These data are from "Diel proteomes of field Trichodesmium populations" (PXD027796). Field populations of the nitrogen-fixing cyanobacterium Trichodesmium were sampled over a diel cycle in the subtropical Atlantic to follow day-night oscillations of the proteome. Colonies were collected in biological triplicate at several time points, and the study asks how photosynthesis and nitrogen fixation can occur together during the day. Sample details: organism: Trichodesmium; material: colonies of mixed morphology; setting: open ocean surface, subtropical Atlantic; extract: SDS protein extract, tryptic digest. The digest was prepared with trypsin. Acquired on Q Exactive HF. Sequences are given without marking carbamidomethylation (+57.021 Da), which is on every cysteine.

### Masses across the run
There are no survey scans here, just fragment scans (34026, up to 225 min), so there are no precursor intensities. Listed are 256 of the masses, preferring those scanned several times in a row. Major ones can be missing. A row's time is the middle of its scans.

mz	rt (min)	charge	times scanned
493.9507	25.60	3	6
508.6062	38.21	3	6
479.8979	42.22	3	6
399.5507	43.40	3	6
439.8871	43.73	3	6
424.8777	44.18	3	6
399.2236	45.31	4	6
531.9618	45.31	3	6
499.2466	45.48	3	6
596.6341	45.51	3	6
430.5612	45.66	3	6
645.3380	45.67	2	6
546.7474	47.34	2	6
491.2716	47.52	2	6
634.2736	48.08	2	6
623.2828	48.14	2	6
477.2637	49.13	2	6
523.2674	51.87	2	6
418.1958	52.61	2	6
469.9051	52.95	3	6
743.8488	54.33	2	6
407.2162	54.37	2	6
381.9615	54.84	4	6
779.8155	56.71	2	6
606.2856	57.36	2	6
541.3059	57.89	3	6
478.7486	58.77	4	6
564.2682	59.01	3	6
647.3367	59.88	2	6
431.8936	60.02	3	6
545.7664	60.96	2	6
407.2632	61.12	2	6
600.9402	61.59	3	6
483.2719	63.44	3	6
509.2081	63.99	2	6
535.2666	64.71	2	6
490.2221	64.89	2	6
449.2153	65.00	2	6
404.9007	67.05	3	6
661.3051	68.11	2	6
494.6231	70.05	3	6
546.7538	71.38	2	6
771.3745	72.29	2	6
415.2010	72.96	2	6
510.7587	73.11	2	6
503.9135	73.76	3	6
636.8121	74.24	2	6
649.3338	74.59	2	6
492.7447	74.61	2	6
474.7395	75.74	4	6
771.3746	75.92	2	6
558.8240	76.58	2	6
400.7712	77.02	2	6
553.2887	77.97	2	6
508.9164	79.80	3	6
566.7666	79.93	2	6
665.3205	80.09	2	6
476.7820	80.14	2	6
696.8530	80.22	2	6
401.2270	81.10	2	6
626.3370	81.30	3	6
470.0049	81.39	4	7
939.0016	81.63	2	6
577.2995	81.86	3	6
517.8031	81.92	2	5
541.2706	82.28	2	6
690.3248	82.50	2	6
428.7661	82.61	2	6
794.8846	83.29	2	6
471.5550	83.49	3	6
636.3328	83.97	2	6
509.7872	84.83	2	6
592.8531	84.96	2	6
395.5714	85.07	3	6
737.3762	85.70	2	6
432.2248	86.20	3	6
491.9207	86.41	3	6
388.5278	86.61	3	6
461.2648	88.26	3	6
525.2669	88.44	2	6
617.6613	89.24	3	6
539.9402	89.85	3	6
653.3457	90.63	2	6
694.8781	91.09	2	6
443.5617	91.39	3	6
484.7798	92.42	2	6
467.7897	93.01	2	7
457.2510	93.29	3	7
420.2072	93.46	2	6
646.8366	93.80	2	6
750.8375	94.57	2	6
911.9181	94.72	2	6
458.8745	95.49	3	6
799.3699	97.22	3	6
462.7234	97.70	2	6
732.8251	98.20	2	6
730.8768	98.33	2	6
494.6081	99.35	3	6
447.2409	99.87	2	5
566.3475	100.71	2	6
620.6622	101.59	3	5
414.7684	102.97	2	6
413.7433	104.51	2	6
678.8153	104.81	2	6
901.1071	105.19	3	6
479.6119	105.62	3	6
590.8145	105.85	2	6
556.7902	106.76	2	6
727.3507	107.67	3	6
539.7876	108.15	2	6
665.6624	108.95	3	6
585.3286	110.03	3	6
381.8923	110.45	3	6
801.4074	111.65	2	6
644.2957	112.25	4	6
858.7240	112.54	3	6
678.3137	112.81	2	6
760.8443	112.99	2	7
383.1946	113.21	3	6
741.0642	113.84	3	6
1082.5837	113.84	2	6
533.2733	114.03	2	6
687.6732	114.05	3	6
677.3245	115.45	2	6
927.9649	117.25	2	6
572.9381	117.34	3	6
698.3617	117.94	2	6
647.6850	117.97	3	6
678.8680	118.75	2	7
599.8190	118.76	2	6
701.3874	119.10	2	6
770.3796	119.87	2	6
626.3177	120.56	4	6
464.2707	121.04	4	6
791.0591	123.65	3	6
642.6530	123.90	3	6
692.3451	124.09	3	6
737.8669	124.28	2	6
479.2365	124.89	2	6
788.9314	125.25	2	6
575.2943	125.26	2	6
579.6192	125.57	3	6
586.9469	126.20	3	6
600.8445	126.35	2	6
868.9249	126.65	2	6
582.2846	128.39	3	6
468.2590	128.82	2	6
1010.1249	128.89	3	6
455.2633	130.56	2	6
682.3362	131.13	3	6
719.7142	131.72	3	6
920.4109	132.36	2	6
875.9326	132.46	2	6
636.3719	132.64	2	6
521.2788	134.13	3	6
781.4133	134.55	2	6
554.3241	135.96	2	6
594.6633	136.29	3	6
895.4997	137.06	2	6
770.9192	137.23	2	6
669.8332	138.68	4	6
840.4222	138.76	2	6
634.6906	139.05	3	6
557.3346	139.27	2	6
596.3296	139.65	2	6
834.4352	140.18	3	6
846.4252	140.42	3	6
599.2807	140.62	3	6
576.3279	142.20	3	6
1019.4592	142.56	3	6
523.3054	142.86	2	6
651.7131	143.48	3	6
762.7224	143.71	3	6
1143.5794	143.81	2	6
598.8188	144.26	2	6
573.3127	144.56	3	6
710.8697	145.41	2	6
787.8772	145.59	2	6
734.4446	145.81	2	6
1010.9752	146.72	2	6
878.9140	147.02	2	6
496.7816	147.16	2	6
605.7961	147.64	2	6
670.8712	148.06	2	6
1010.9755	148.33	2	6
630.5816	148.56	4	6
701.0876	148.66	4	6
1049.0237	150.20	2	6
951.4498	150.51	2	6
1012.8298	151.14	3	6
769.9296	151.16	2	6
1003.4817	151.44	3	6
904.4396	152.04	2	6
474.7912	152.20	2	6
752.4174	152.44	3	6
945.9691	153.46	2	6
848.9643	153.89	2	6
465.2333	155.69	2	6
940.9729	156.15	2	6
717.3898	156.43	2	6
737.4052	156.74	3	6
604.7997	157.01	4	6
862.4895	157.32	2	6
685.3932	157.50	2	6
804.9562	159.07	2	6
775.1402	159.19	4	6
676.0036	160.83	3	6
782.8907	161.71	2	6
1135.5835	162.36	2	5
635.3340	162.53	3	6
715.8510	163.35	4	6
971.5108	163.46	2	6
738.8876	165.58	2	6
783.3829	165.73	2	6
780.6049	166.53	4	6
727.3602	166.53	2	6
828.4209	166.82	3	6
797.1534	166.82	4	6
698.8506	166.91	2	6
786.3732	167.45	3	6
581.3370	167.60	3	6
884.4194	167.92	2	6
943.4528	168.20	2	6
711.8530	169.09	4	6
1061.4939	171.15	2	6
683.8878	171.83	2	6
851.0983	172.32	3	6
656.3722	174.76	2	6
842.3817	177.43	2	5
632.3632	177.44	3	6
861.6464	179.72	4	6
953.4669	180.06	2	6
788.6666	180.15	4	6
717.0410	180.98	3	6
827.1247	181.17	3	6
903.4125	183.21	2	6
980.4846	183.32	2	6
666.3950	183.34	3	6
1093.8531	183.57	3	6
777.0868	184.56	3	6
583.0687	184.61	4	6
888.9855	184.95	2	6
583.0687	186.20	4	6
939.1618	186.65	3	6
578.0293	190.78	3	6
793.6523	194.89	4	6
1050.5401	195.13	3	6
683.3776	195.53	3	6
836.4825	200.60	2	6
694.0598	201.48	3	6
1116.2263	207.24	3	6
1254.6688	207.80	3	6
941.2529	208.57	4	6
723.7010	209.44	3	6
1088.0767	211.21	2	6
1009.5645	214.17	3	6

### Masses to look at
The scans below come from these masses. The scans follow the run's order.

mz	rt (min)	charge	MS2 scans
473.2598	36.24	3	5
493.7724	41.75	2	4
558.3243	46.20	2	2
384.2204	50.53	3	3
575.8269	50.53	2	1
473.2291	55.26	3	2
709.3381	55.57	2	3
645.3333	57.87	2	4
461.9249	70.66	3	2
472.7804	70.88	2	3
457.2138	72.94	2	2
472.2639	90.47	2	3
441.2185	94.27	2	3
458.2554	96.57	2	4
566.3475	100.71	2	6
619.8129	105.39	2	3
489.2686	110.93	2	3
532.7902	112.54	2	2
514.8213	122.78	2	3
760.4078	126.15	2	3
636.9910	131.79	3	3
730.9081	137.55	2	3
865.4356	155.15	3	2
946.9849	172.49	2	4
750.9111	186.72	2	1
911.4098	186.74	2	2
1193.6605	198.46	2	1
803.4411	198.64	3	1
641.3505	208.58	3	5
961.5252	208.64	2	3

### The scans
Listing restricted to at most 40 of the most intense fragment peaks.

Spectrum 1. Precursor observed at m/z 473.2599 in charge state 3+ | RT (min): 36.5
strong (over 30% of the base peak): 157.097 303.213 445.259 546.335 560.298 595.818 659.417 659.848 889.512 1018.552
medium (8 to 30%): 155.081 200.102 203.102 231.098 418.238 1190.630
Interpretation: VGAATETELKDRK [0.99]
Matched peaks: 659.848 [y12²⁺], 157.097 [b2], 595.818 [y10²⁺], 303.213 [y2], 1018.552 [y8], 445.259 [y7²⁺], 889.512 [y7], 560.298 [y9²⁺], 659.417 [y5], 546.335 [y4], 1190.630 [y10], 418.238 [y3], 231.098 [int TE], 203.102 [int TE-CO], 200.102 [int GAA]

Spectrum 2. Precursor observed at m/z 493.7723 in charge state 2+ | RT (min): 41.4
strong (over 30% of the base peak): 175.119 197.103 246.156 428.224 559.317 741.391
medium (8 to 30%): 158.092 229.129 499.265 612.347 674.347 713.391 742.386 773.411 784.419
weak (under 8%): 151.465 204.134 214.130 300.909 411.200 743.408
Interpretation: GRVDALEAR [0.99]
Matched peaks: 246.156 [y2], 741.391 [b7], 428.224 [b4], 175.119 [y1], 559.317 [y5], 197.103 [b2-NH3], 713.391 [a7], 612.347 [b6], 773.411 [y7], 674.347 [y6], 229.129 [y2-NH3], 158.092 [y1-NH3], 499.265 [b5], 411.200 [b4-NH3], 214.130 [b2]

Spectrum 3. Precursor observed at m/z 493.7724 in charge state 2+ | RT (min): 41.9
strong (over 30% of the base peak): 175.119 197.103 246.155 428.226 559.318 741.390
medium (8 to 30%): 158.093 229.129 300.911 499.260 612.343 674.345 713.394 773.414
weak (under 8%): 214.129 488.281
The same precursor as scan 2. The peaks in common include that scan's b5, b6, b7, y1, y2, y5, y6 and y7.
Interpretation: GRVDALEAR [0.99]
Matched peaks: 246.155 [y2], 741.390 [b7], 559.318 [y5], 175.119 [y1], 428.226 [b4], 197.103 [b2-NH3], 674.345 [y6], 773.414 [y7], 612.343 [b6], 713.394 [a7], 158.093 [y1-NH3], 499.260 [b5], 229.129 [y2-NH3], 488.281 [y4], 214.129 [b2]

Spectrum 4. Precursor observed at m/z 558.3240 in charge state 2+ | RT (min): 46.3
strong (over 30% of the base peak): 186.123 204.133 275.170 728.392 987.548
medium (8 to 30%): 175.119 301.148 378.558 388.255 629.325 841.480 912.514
Interpretation: KGDTVQVIAGK [0.99]
Matched peaks: 275.170 [y3], 204.133 [y2], 728.392 [b7], 186.123 [b2], 987.548 [y10], 388.255 [y4], 912.514 [b9], 301.148 [b3], 629.325 [b6], 841.480 [b8]

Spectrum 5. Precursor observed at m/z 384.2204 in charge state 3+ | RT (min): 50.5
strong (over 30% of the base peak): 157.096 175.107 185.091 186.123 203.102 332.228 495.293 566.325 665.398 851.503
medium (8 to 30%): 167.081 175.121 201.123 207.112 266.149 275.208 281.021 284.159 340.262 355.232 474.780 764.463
Interpretation: TTPSVVAYGKK [0.99]
Matched peaks: 175.107 [a2], 186.123 [int GK], 851.503 [y8], 495.293 [y4], 566.325 [y5], 332.228 [y3], 665.398 [y6], 185.091 [b2-H2O], 203.102 [b2], 284.159 [int PSV], 266.149 [int PSV-H2O], 275.208 [y2], 764.463 [y7], 474.780 [y9²⁺]

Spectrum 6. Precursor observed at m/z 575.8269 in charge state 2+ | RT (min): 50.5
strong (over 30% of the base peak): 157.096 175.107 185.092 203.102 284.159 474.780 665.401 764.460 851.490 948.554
The same neutral mass as scan 5, at another charge and at about the same time. Shared peaks include that scan's b2, y6, y7, y8 and y9²⁺.
Interpretation: TTPSVVAYGKK [0.90]
Matched peaks: 851.490 [y8], 948.554 [y9], 764.460 [y7], 185.092 [b2-H2O], 474.780 [y9²⁺], 665.401 [y6], 175.107 [a2], 284.159 [int PSV], 203.102 [b2]

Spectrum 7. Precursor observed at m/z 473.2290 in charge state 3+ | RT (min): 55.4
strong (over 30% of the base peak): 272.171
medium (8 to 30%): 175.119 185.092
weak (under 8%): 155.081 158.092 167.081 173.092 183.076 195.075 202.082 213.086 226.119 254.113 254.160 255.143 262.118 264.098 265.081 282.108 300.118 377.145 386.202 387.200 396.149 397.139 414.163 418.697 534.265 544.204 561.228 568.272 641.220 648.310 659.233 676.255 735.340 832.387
Interpretation: EAAAKDPSNFDPR [0.99]
Matched peaks: 272.171 [y2], 175.119 [y1], 185.092 [int PS], 735.340 [y6], 213.086 [int DP], 561.228 [int PSNFD], 255.143 [y2-NH3], 282.108 [int DPS-H2O], 300.118 [int DPS], 648.310 [y5], 568.272 [b6-H2O], 254.160 [y2-H2O], 167.081 [int PS-H2O], 173.092 [a2], 832.387 [y7], 158.092 [y1-NH3], 202.082 [int SN], 414.163 [int DPSN], 534.265 [y4], 387.200 [y3], 262.118 [int NF], 254.113 [b3-H2O], 386.202 [int AAKD], 377.145 [int NFD], 183.076 [b2-H2O]

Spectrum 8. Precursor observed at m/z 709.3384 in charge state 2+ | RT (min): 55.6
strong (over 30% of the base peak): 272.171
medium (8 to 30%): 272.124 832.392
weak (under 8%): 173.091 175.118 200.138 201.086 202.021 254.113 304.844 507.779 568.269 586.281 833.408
The same neutral mass as scan 7, at another charge and at about the same time. Shared peaks include that scan's y1, y2 and y7.
Interpretation: EAAAKDPSNFDPR [0.90]
Matched peaks: 272.171 [y2], 832.392 [y7], 272.124 [b3], 586.281 [b6], 568.269 [b6-H2O], 175.118 [y1], 201.086 [b2], 254.113 [b3-H2O], 173.091 [a2], 200.138 [int AK]

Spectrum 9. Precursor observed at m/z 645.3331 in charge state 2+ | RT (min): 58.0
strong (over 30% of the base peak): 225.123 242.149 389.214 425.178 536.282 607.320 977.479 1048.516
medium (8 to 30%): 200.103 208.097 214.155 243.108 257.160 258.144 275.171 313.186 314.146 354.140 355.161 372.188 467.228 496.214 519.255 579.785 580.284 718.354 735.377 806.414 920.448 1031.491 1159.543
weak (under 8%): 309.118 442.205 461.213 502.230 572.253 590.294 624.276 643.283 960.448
Interpretation: LQAGNAQAFNQK [0.99]
Matched peaks: 1048.516 [y10], 242.149 [b2], 607.320 [y5], 389.214 [y3], 536.282 [y4], 225.123 [b2-NH3], 977.479 [y9], 806.414 [y7], 243.108 [int NQ], 735.377 [y6], 372.188 [y3-NH3], 1031.491 [y10-NH3], 258.144 [y2-NH3], 313.186 [b3], 314.146 [int NAQ], 275.171 [y2], 718.354 [y6-NH3], 200.103 [int QA], 519.255 [y4-NH3], 467.228 [b5-NH3], 257.160 [y2-H2O], 214.155 [a2], 1159.543 [y11-NH3], 590.294 [y5-NH3], 960.448 [y9-NH3], 461.213 [int QAFN]

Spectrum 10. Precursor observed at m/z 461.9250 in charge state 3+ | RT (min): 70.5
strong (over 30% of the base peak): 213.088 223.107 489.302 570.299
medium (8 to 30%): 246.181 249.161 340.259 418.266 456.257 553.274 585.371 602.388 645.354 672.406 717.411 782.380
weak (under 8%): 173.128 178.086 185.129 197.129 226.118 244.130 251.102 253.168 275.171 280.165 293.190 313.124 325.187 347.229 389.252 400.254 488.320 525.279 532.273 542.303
Interpretation: no reliable match

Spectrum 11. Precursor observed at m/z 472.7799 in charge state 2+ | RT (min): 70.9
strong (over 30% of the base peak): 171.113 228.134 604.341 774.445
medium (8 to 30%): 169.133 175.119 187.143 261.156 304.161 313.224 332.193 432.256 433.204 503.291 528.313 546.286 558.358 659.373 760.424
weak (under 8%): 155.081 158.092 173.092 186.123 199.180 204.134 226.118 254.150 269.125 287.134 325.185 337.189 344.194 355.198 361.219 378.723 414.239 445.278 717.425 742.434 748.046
Interpretation: AVGITAASVR [0.99]
Matched peaks: 774.445 [y8], 604.341 [y6], 228.134 [b3], 171.113 [b2], 503.291 [y5], 175.119 [y1], 432.256 [y4], 173.092 [int TA], 717.425 [y7], 344.194 [y3-NH3], 155.081 [int TA-H2O], 378.723 [y8-H2O²⁺], 361.219 [y3], 158.092 [y1-NH3]

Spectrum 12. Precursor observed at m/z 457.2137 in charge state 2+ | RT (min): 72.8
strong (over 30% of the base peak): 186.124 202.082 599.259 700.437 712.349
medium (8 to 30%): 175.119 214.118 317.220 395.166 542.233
Interpretation: SNLGFGM[Dioxidation]R [0.45] or SNIGFGM[Dioxidation]R [0.45]
Matched peaks, assuming the first: 599.259 [y5], 712.349 [y6], 202.082 [b2], 542.233 [y4], 395.166 [y3], 175.119 [y1]

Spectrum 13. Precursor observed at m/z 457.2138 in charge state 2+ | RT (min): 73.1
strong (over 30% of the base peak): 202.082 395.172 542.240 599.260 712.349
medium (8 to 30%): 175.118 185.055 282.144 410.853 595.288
Interpretation: SNLGFGM[Dioxidation]R [0.45] or SNIGFGM[Dioxidation]R [0.45]
Matched peaks, assuming the first: 599.260 [y5], 202.082 [b2], 542.240 [y4], 395.172 [y3], 712.349 [y6], 185.055 [b2-NH3], 175.118 [y1]

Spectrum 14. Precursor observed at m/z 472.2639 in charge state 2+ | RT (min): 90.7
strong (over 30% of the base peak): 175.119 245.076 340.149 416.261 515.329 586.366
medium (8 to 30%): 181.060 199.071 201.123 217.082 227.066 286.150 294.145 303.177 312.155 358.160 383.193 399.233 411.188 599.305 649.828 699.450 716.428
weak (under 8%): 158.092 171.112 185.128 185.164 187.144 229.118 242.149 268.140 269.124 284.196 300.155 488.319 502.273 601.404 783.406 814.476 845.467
Interpretation: no confident match

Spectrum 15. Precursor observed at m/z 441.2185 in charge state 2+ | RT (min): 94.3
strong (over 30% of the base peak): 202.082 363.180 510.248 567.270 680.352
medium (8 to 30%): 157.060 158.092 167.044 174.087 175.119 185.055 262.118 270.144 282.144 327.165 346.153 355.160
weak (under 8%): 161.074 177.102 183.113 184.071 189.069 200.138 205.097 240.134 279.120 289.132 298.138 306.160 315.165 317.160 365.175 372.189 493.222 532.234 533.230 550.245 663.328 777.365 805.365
Interpretation: SNLGFGMR [0.50] or SNIGFGMR [0.50]
Matched peaks, assuming the first: 567.270 [y5], 202.082 [b2], 680.352 [y6], 510.248 [y4], 363.180 [y3], 175.119 [y1], 185.055 [b2-NH3], 346.153 [y3-NH3], 174.087 [a2], 262.118 [int GFG], 355.160 [b4-NH3], 158.092 [y1-NH3], 550.245 [y5-NH3], 493.222 [y4-NH3], 777.365 [y7-NH3], 298.138 [b3-NH3], 306.160 [y2], 205.097 [int GF], 189.069 [int GM], 289.132 [y2-NH3], 177.102 [int GF-CO], 315.165 [b3], 663.328 [y6-NH3], 161.074 [int GM-CO], 372.189 [b4], 184.071 [b2-H2O]

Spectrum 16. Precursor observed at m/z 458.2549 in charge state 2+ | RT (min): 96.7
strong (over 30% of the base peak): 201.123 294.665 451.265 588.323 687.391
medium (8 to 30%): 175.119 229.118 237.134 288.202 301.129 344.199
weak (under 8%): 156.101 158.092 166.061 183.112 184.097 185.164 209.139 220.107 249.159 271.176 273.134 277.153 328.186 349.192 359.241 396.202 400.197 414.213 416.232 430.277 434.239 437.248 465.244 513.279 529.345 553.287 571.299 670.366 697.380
Interpretation: DIVHYLR [0.99]
Matched peaks: 201.123 [a2], 588.323 [y4], 294.665 [y4²⁺], 451.265 [y3], 687.391 [y5], 229.118 [b2], 175.119 [y1], 344.199 [y5²⁺], 237.134 [int VH], 288.202 [y2], 301.129 [int HY], 400.197 [int VHY], 571.299 [y4-NH3], 273.134 [int HY-CO], 434.239 [y3-NH3], 249.159 [int YL-CO], 209.139 [int VH-CO], 465.244 [b4], 271.176 [y2-NH3], 158.092 [y1-NH3], 277.153 [int YL], 670.366 [y5-NH3], 414.213 [int HYL], 437.248 [a4], 513.279 [int IVHY], 328.186 [b3]

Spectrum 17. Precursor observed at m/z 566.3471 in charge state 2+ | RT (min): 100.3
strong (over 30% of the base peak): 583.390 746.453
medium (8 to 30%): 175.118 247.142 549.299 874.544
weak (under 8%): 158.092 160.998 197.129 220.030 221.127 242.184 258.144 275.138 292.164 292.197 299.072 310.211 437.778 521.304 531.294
Interpretation: SGIKYPVIVR [0.90]
Matched peaks: 583.390 [y5], 746.453 [y6], 874.544 [y7], 549.299 [b5], 175.118 [y1], 197.129 [int PV], 437.778 [y7²⁺], 521.304 [a5], 531.294 [b5-H2O], 242.184 [int IK], 310.211 [int PVI], 292.197 [y5²⁺], 292.164 [int KY], 258.144 [b3], 158.092 [y1-NH3]

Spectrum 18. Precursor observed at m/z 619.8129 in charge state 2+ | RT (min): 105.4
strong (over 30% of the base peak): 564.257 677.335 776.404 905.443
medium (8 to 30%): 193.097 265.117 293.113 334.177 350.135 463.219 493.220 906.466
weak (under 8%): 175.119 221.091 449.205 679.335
Interpretation: LGYEVIACSAR [0.99]
Matched peaks: 677.335 [y6], 564.257 [y5], 776.404 [y7], 905.443 [y8], 293.113 [int YE], 350.135 [int GYE], 334.177 [b3], 493.220 [y4], 193.097 [int GY-CO], 265.117 [int YE-CO], 463.219 [b4], 175.119 [y1], 221.091 [int GY], 449.205 [int GYEV]

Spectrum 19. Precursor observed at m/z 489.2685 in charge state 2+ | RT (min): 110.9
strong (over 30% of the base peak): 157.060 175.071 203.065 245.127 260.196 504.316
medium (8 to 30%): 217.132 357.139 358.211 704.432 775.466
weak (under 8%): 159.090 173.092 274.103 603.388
Interpretation: SDATVPFIK [0.99]
Matched peaks: 504.316 [y4], 203.065 [b2], 245.127 [int PF], 175.071 [a2], 260.196 [y2], 775.466 [y7], 358.211 [int PFI], 217.132 [int PF-CO], 704.432 [y6], 357.139 [b4-H2O], 603.388 [y5], 274.103 [b3], 173.092 [int AT]

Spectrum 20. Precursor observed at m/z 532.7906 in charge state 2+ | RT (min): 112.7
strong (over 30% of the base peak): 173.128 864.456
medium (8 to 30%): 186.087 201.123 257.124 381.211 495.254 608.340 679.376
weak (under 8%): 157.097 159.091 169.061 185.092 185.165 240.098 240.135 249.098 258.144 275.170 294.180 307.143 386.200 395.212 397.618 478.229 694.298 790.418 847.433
Interpretation: SLGQAINSFK [0.99]
Matched peaks: 173.128 [a2], 864.456 [y8], 201.123 [b2], 679.376 [y6], 495.254 [y4], 608.340 [y5], 381.211 [y3], 257.124 [int GQA], 186.087 [int GQ], 847.433 [y8-NH3], 294.180 [y2], 478.229 [y4-NH3], 258.144 [b3], 386.200 [b4], 395.212 [y7-H2O²⁺], 240.135 [b3-H2O]

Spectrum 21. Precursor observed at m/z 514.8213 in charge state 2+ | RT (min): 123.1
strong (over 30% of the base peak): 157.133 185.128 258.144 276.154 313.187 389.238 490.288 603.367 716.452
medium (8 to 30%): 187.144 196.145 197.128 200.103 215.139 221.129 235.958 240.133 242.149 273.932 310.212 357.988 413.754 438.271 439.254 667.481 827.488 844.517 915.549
Interpretation: LAQLLTIEK [0.55] or IAQLLLTEK [0.45]
Matched peaks, assuming the first: 490.288 [y4], 157.133 [a2], 603.367 [y5], 716.452 [y6], 185.128 [b2], 313.187 [b3], 389.238 [y3], 276.154 [y2], 258.144 [y2-H2O], 915.549 [y8], 242.149 [int QL], 827.488 [y7-NH3], 844.517 [y7], 413.754 [y7-H2O²⁺], 215.139 [int LT], 197.128 [int LT-H2O], 187.144 [int LT-CO], 200.103 [int AQ]

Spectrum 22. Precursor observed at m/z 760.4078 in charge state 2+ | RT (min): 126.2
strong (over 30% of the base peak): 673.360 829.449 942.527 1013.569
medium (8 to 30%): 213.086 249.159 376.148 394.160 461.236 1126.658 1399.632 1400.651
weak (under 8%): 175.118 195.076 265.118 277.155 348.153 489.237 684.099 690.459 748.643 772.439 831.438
Interpretation: ETYIALGVPATSAAR [0.99]
Matched peaks: 829.449 [y9], 673.360 [y7], 1013.569 [y11], 942.527 [y10], 376.148 [b3-H2O], 394.160 [b3], 1126.658 [y12], 249.159 [int YI-CO], 213.086 [b2-H2O], 489.237 [b4-H2O], 175.118 [y1], 277.155 [int YI], 265.118 [int TY]

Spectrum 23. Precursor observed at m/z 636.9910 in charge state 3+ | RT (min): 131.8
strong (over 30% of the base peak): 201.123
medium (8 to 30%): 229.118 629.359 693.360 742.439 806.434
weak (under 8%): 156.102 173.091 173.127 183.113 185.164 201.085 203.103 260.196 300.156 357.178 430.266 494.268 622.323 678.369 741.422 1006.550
Interpretation: DIAGDGTTTATVLAQSM[Oxidation]IK [0.99]
Matched peaks: 201.123 [a2], 693.360 [y6], 229.118 [b2], 806.434 [y7], 629.359 [y6-CH4SO], 494.268 [y4], 1006.550 [y9], 622.323 [y5], 430.266 [y4-CH4SO], 357.178 [b4], 203.103 [int TT], 260.196 [y2], 300.156 [b3], 173.091 [int TA]

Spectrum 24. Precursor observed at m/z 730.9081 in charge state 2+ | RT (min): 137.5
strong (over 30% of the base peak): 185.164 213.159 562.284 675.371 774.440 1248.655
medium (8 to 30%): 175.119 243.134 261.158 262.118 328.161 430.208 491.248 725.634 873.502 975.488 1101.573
Interpretation: VIFNNVVLAETNK [0.99]
Matched peaks: 185.164 [a2], 774.440 [y7], 1248.655 [y11], 562.284 [y5], 213.159 [b2], 675.371 [y6], 1101.573 [y10], 491.248 [y4], 873.502 [y8], 262.118 [int FN], 328.161 [int NNV], 261.158 [y2]

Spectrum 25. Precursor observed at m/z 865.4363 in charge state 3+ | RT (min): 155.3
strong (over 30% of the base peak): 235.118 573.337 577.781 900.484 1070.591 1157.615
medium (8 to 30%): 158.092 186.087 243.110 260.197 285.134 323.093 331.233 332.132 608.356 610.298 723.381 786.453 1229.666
Interpretation: DPHFLLTNADGNAASGINNVNQALK [0.90]
Matched peaks: 900.484 [y8], 1157.615 [y11], 573.337 [y5], 1070.591 [y10], 235.118 [int PH], 610.298 [b5], 723.381 [b6], 786.453 [y7], 331.233 [y3], 243.110 [int NQ], 285.134 [int HF], 260.197 [y2], 608.356 [int PHFLL], 186.087 [int NA], 332.132 [b3-H2O], 158.092 [int NA-CO]

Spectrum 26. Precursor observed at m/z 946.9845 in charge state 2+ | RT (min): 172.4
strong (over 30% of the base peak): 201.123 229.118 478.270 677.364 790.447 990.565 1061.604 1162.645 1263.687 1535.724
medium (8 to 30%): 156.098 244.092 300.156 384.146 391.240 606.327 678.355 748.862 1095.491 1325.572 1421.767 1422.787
Against scan 23, the neutral mass is about 16.00 Da lighter. Recurring here: that scan's b2 and b3. Shifted by that mass: that scan's y4 to 478.270, y5 to 606.327, y6 to 677.364, y7 to 790.447, y9 to 990.565.
Interpretation: DIAGDGTTTATVLAQSMIK [0.99]
Matched peaks: 201.123 [a2], 229.118 [b2], 1162.645 [y11], 790.447 [y7], 1061.604 [y10], 1263.687 [y12], 478.270 [y4], 990.565 [y9], 677.364 [y6], 1421.767 [y14], 244.092 [int AGD], 606.327 [y5], 300.156 [b3], 391.240 [y3]

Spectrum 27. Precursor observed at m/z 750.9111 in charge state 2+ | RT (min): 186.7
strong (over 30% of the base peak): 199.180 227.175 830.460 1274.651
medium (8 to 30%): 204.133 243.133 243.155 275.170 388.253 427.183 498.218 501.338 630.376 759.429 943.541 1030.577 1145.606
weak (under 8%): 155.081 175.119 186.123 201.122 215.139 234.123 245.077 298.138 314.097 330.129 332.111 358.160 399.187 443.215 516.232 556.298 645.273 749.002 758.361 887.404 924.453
Interpretation: LLEDSLAEEILAGK [0.99]
Matched peaks: 199.180 [a2], 227.175 [b2], 830.460 [y8], 1274.651 [y12], 388.253 [y4], 275.170 [y3], 1145.606 [y11], 759.429 [y7], 204.133 [y2], 1030.577 [y10], 501.338 [y5], 943.541 [y9], 243.133 [int LE], 630.376 [y6], 330.129 [int AEE], 215.139 [int LE-CO], 358.160 [int LED], 186.123 [y2-H2O], 443.215 [int LAEE], 245.077 [int ED], 201.122 [int SL]

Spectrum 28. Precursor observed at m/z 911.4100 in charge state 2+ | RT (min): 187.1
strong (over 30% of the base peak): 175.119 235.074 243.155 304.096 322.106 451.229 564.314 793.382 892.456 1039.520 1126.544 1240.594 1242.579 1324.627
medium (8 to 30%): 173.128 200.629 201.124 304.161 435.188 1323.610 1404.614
Interpretation: AM[Dioxidation]SIM[Oxidation]NSFVNDIFER [0.85]
Matched peaks: 1240.594 [y10], 793.382 [y6], 892.456 [y7], 1039.520 [y8], 304.096 [b3-H2O], 175.119 [y1], 235.074 [b2], 1126.544 [y9], 564.314 [y4], 322.106 [b3], 451.229 [y3], 304.161 [y2], 435.188 [b4], 201.124 [int SI], 173.128 [int SI-CO]

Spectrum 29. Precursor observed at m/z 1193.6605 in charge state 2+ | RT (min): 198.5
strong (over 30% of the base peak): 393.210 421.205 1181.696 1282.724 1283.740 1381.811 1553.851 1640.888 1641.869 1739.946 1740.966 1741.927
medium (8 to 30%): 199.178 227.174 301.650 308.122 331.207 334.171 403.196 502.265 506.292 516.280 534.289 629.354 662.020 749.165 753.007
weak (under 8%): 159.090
Interpretation: LISYGIVSGDVTPIEEIGLVGVR [0.90]
Matched peaks: 1640.888 [y16], 1181.696 [y11], 1739.946 [y17], 1553.851 [y15], 1282.724 [y12], 421.205 [int ISYG], 1381.811 [y13], 534.289 [b5], 308.122 [int SYG], 516.280 [b5-H2O], 629.354 [b6-H2O], 199.178 [a2], 506.292 [a5], 331.207 [y3], 227.174 [b2]

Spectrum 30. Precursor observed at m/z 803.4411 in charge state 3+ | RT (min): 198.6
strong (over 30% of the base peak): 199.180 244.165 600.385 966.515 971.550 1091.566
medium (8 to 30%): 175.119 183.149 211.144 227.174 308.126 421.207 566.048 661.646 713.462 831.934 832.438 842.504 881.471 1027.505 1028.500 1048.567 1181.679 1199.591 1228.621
Interpretation: LISYGIVSGDVTPIEEIGLVGVR, carrying a sodium ion in place of a proton (+21.982 Da) at an undetermined site [0.90]
Matched peaks: 199.180 [a2], 600.385 [y6], 1091.566 [y21²⁺], 971.550 [y9], 966.515 [y19²⁺], 832.438 [y16²⁺ isotope], 175.119 [y1], 881.471 [y17²⁺], 227.174 [b2], 1181.679 [y11], 842.504 [y8], 831.934 [y16²⁺], 1028.500 [b10 isotope], 1027.505 [b10], 713.462 [y7], 183.149 [int PI-CO], 421.207 [int ISYG], 211.144 [int PI]

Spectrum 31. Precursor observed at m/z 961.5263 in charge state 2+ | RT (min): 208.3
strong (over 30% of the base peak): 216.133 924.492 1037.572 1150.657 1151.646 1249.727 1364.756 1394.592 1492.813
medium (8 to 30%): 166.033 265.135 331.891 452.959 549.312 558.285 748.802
Interpretation: DVSKQDVLLFIDNIFR [0.90]
Matched peaks: 1150.657 [y9], 924.492 [y7], 216.133 [int SK], 1364.756 [y11], 1037.572 [y8], 1249.727 [y10], 1492.813 [y12], 558.285 [b5], 549.312 [y4]

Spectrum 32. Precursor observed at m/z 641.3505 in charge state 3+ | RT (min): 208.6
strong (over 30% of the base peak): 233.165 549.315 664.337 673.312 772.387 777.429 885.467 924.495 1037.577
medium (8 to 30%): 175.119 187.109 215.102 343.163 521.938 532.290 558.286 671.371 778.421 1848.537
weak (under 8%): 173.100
The same neutral mass as scan 31, at another charge and at about the same time. Shared peaks include scan 31's b5, y4, y7 and y8.
Interpretation: DVSKQDVLLFIDNIFR [0.99]
Matched peaks: 664.337 [y5], 924.495 [y7], 777.429 [y6], 549.315 [y4], 885.467 [b8], 772.387 [b7], 673.312 [b6], 1037.577 [y8], 187.109 [a2], 175.119 [y1], 532.290 [y4-NH3], 558.286 [b5], 343.163 [int QDV], 215.102 [b2]

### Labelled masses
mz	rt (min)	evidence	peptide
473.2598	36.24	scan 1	VGAATETELKDRK
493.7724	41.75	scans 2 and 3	GRVDALEAR
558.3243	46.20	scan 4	KGDTVQVIAGK
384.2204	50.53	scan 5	TTPSVVAYGKK
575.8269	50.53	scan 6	TTPSVVAYGKK
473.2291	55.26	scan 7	EAAAKDPSNFDPR
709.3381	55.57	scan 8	EAAAKDPSNFDPR
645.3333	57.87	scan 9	LQAGNAQAFNQK
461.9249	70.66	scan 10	unknown
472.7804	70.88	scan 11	AVGITAASVR
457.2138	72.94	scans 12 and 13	SNLGFGM[Dioxidation]R (I or L uncertain)
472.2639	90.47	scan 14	unknown
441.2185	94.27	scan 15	SNLGFGMR (I or L uncertain)
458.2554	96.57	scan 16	DIVHYLR
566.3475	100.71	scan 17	SGIKYPVIVR
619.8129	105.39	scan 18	LGYEVIACSAR
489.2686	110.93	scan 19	SDATVPFIK
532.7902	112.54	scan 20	SLGQAINSFK
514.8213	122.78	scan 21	LAQLLTIEK (uncertain)
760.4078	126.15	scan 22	ETYIALGVPATSAAR
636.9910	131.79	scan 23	DIAGDGTTTATVLAQSM[Oxidation]IK
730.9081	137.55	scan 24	VIFNNVVLAETNK
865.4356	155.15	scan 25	DPHFLLTNADGNAASGINNVNQALK
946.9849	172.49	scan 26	DIAGDGTTTATVLAQSMIK
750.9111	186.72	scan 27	LLEDSLAEEILAGK
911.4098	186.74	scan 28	AM[Dioxidation]SIM[Oxidation]NSFVNDIFER
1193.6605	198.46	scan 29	LISYGIVSGDVTPIEEIGLVGVR
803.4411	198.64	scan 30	LISYGIVSGDVTPIEEIGLVGVR with a sodium ion in place of a proton (+21.982 Da); the site is not settled
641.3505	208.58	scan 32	DVSKQDVLLFIDNIFR
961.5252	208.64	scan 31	DVSKQDVLLFIDNIFR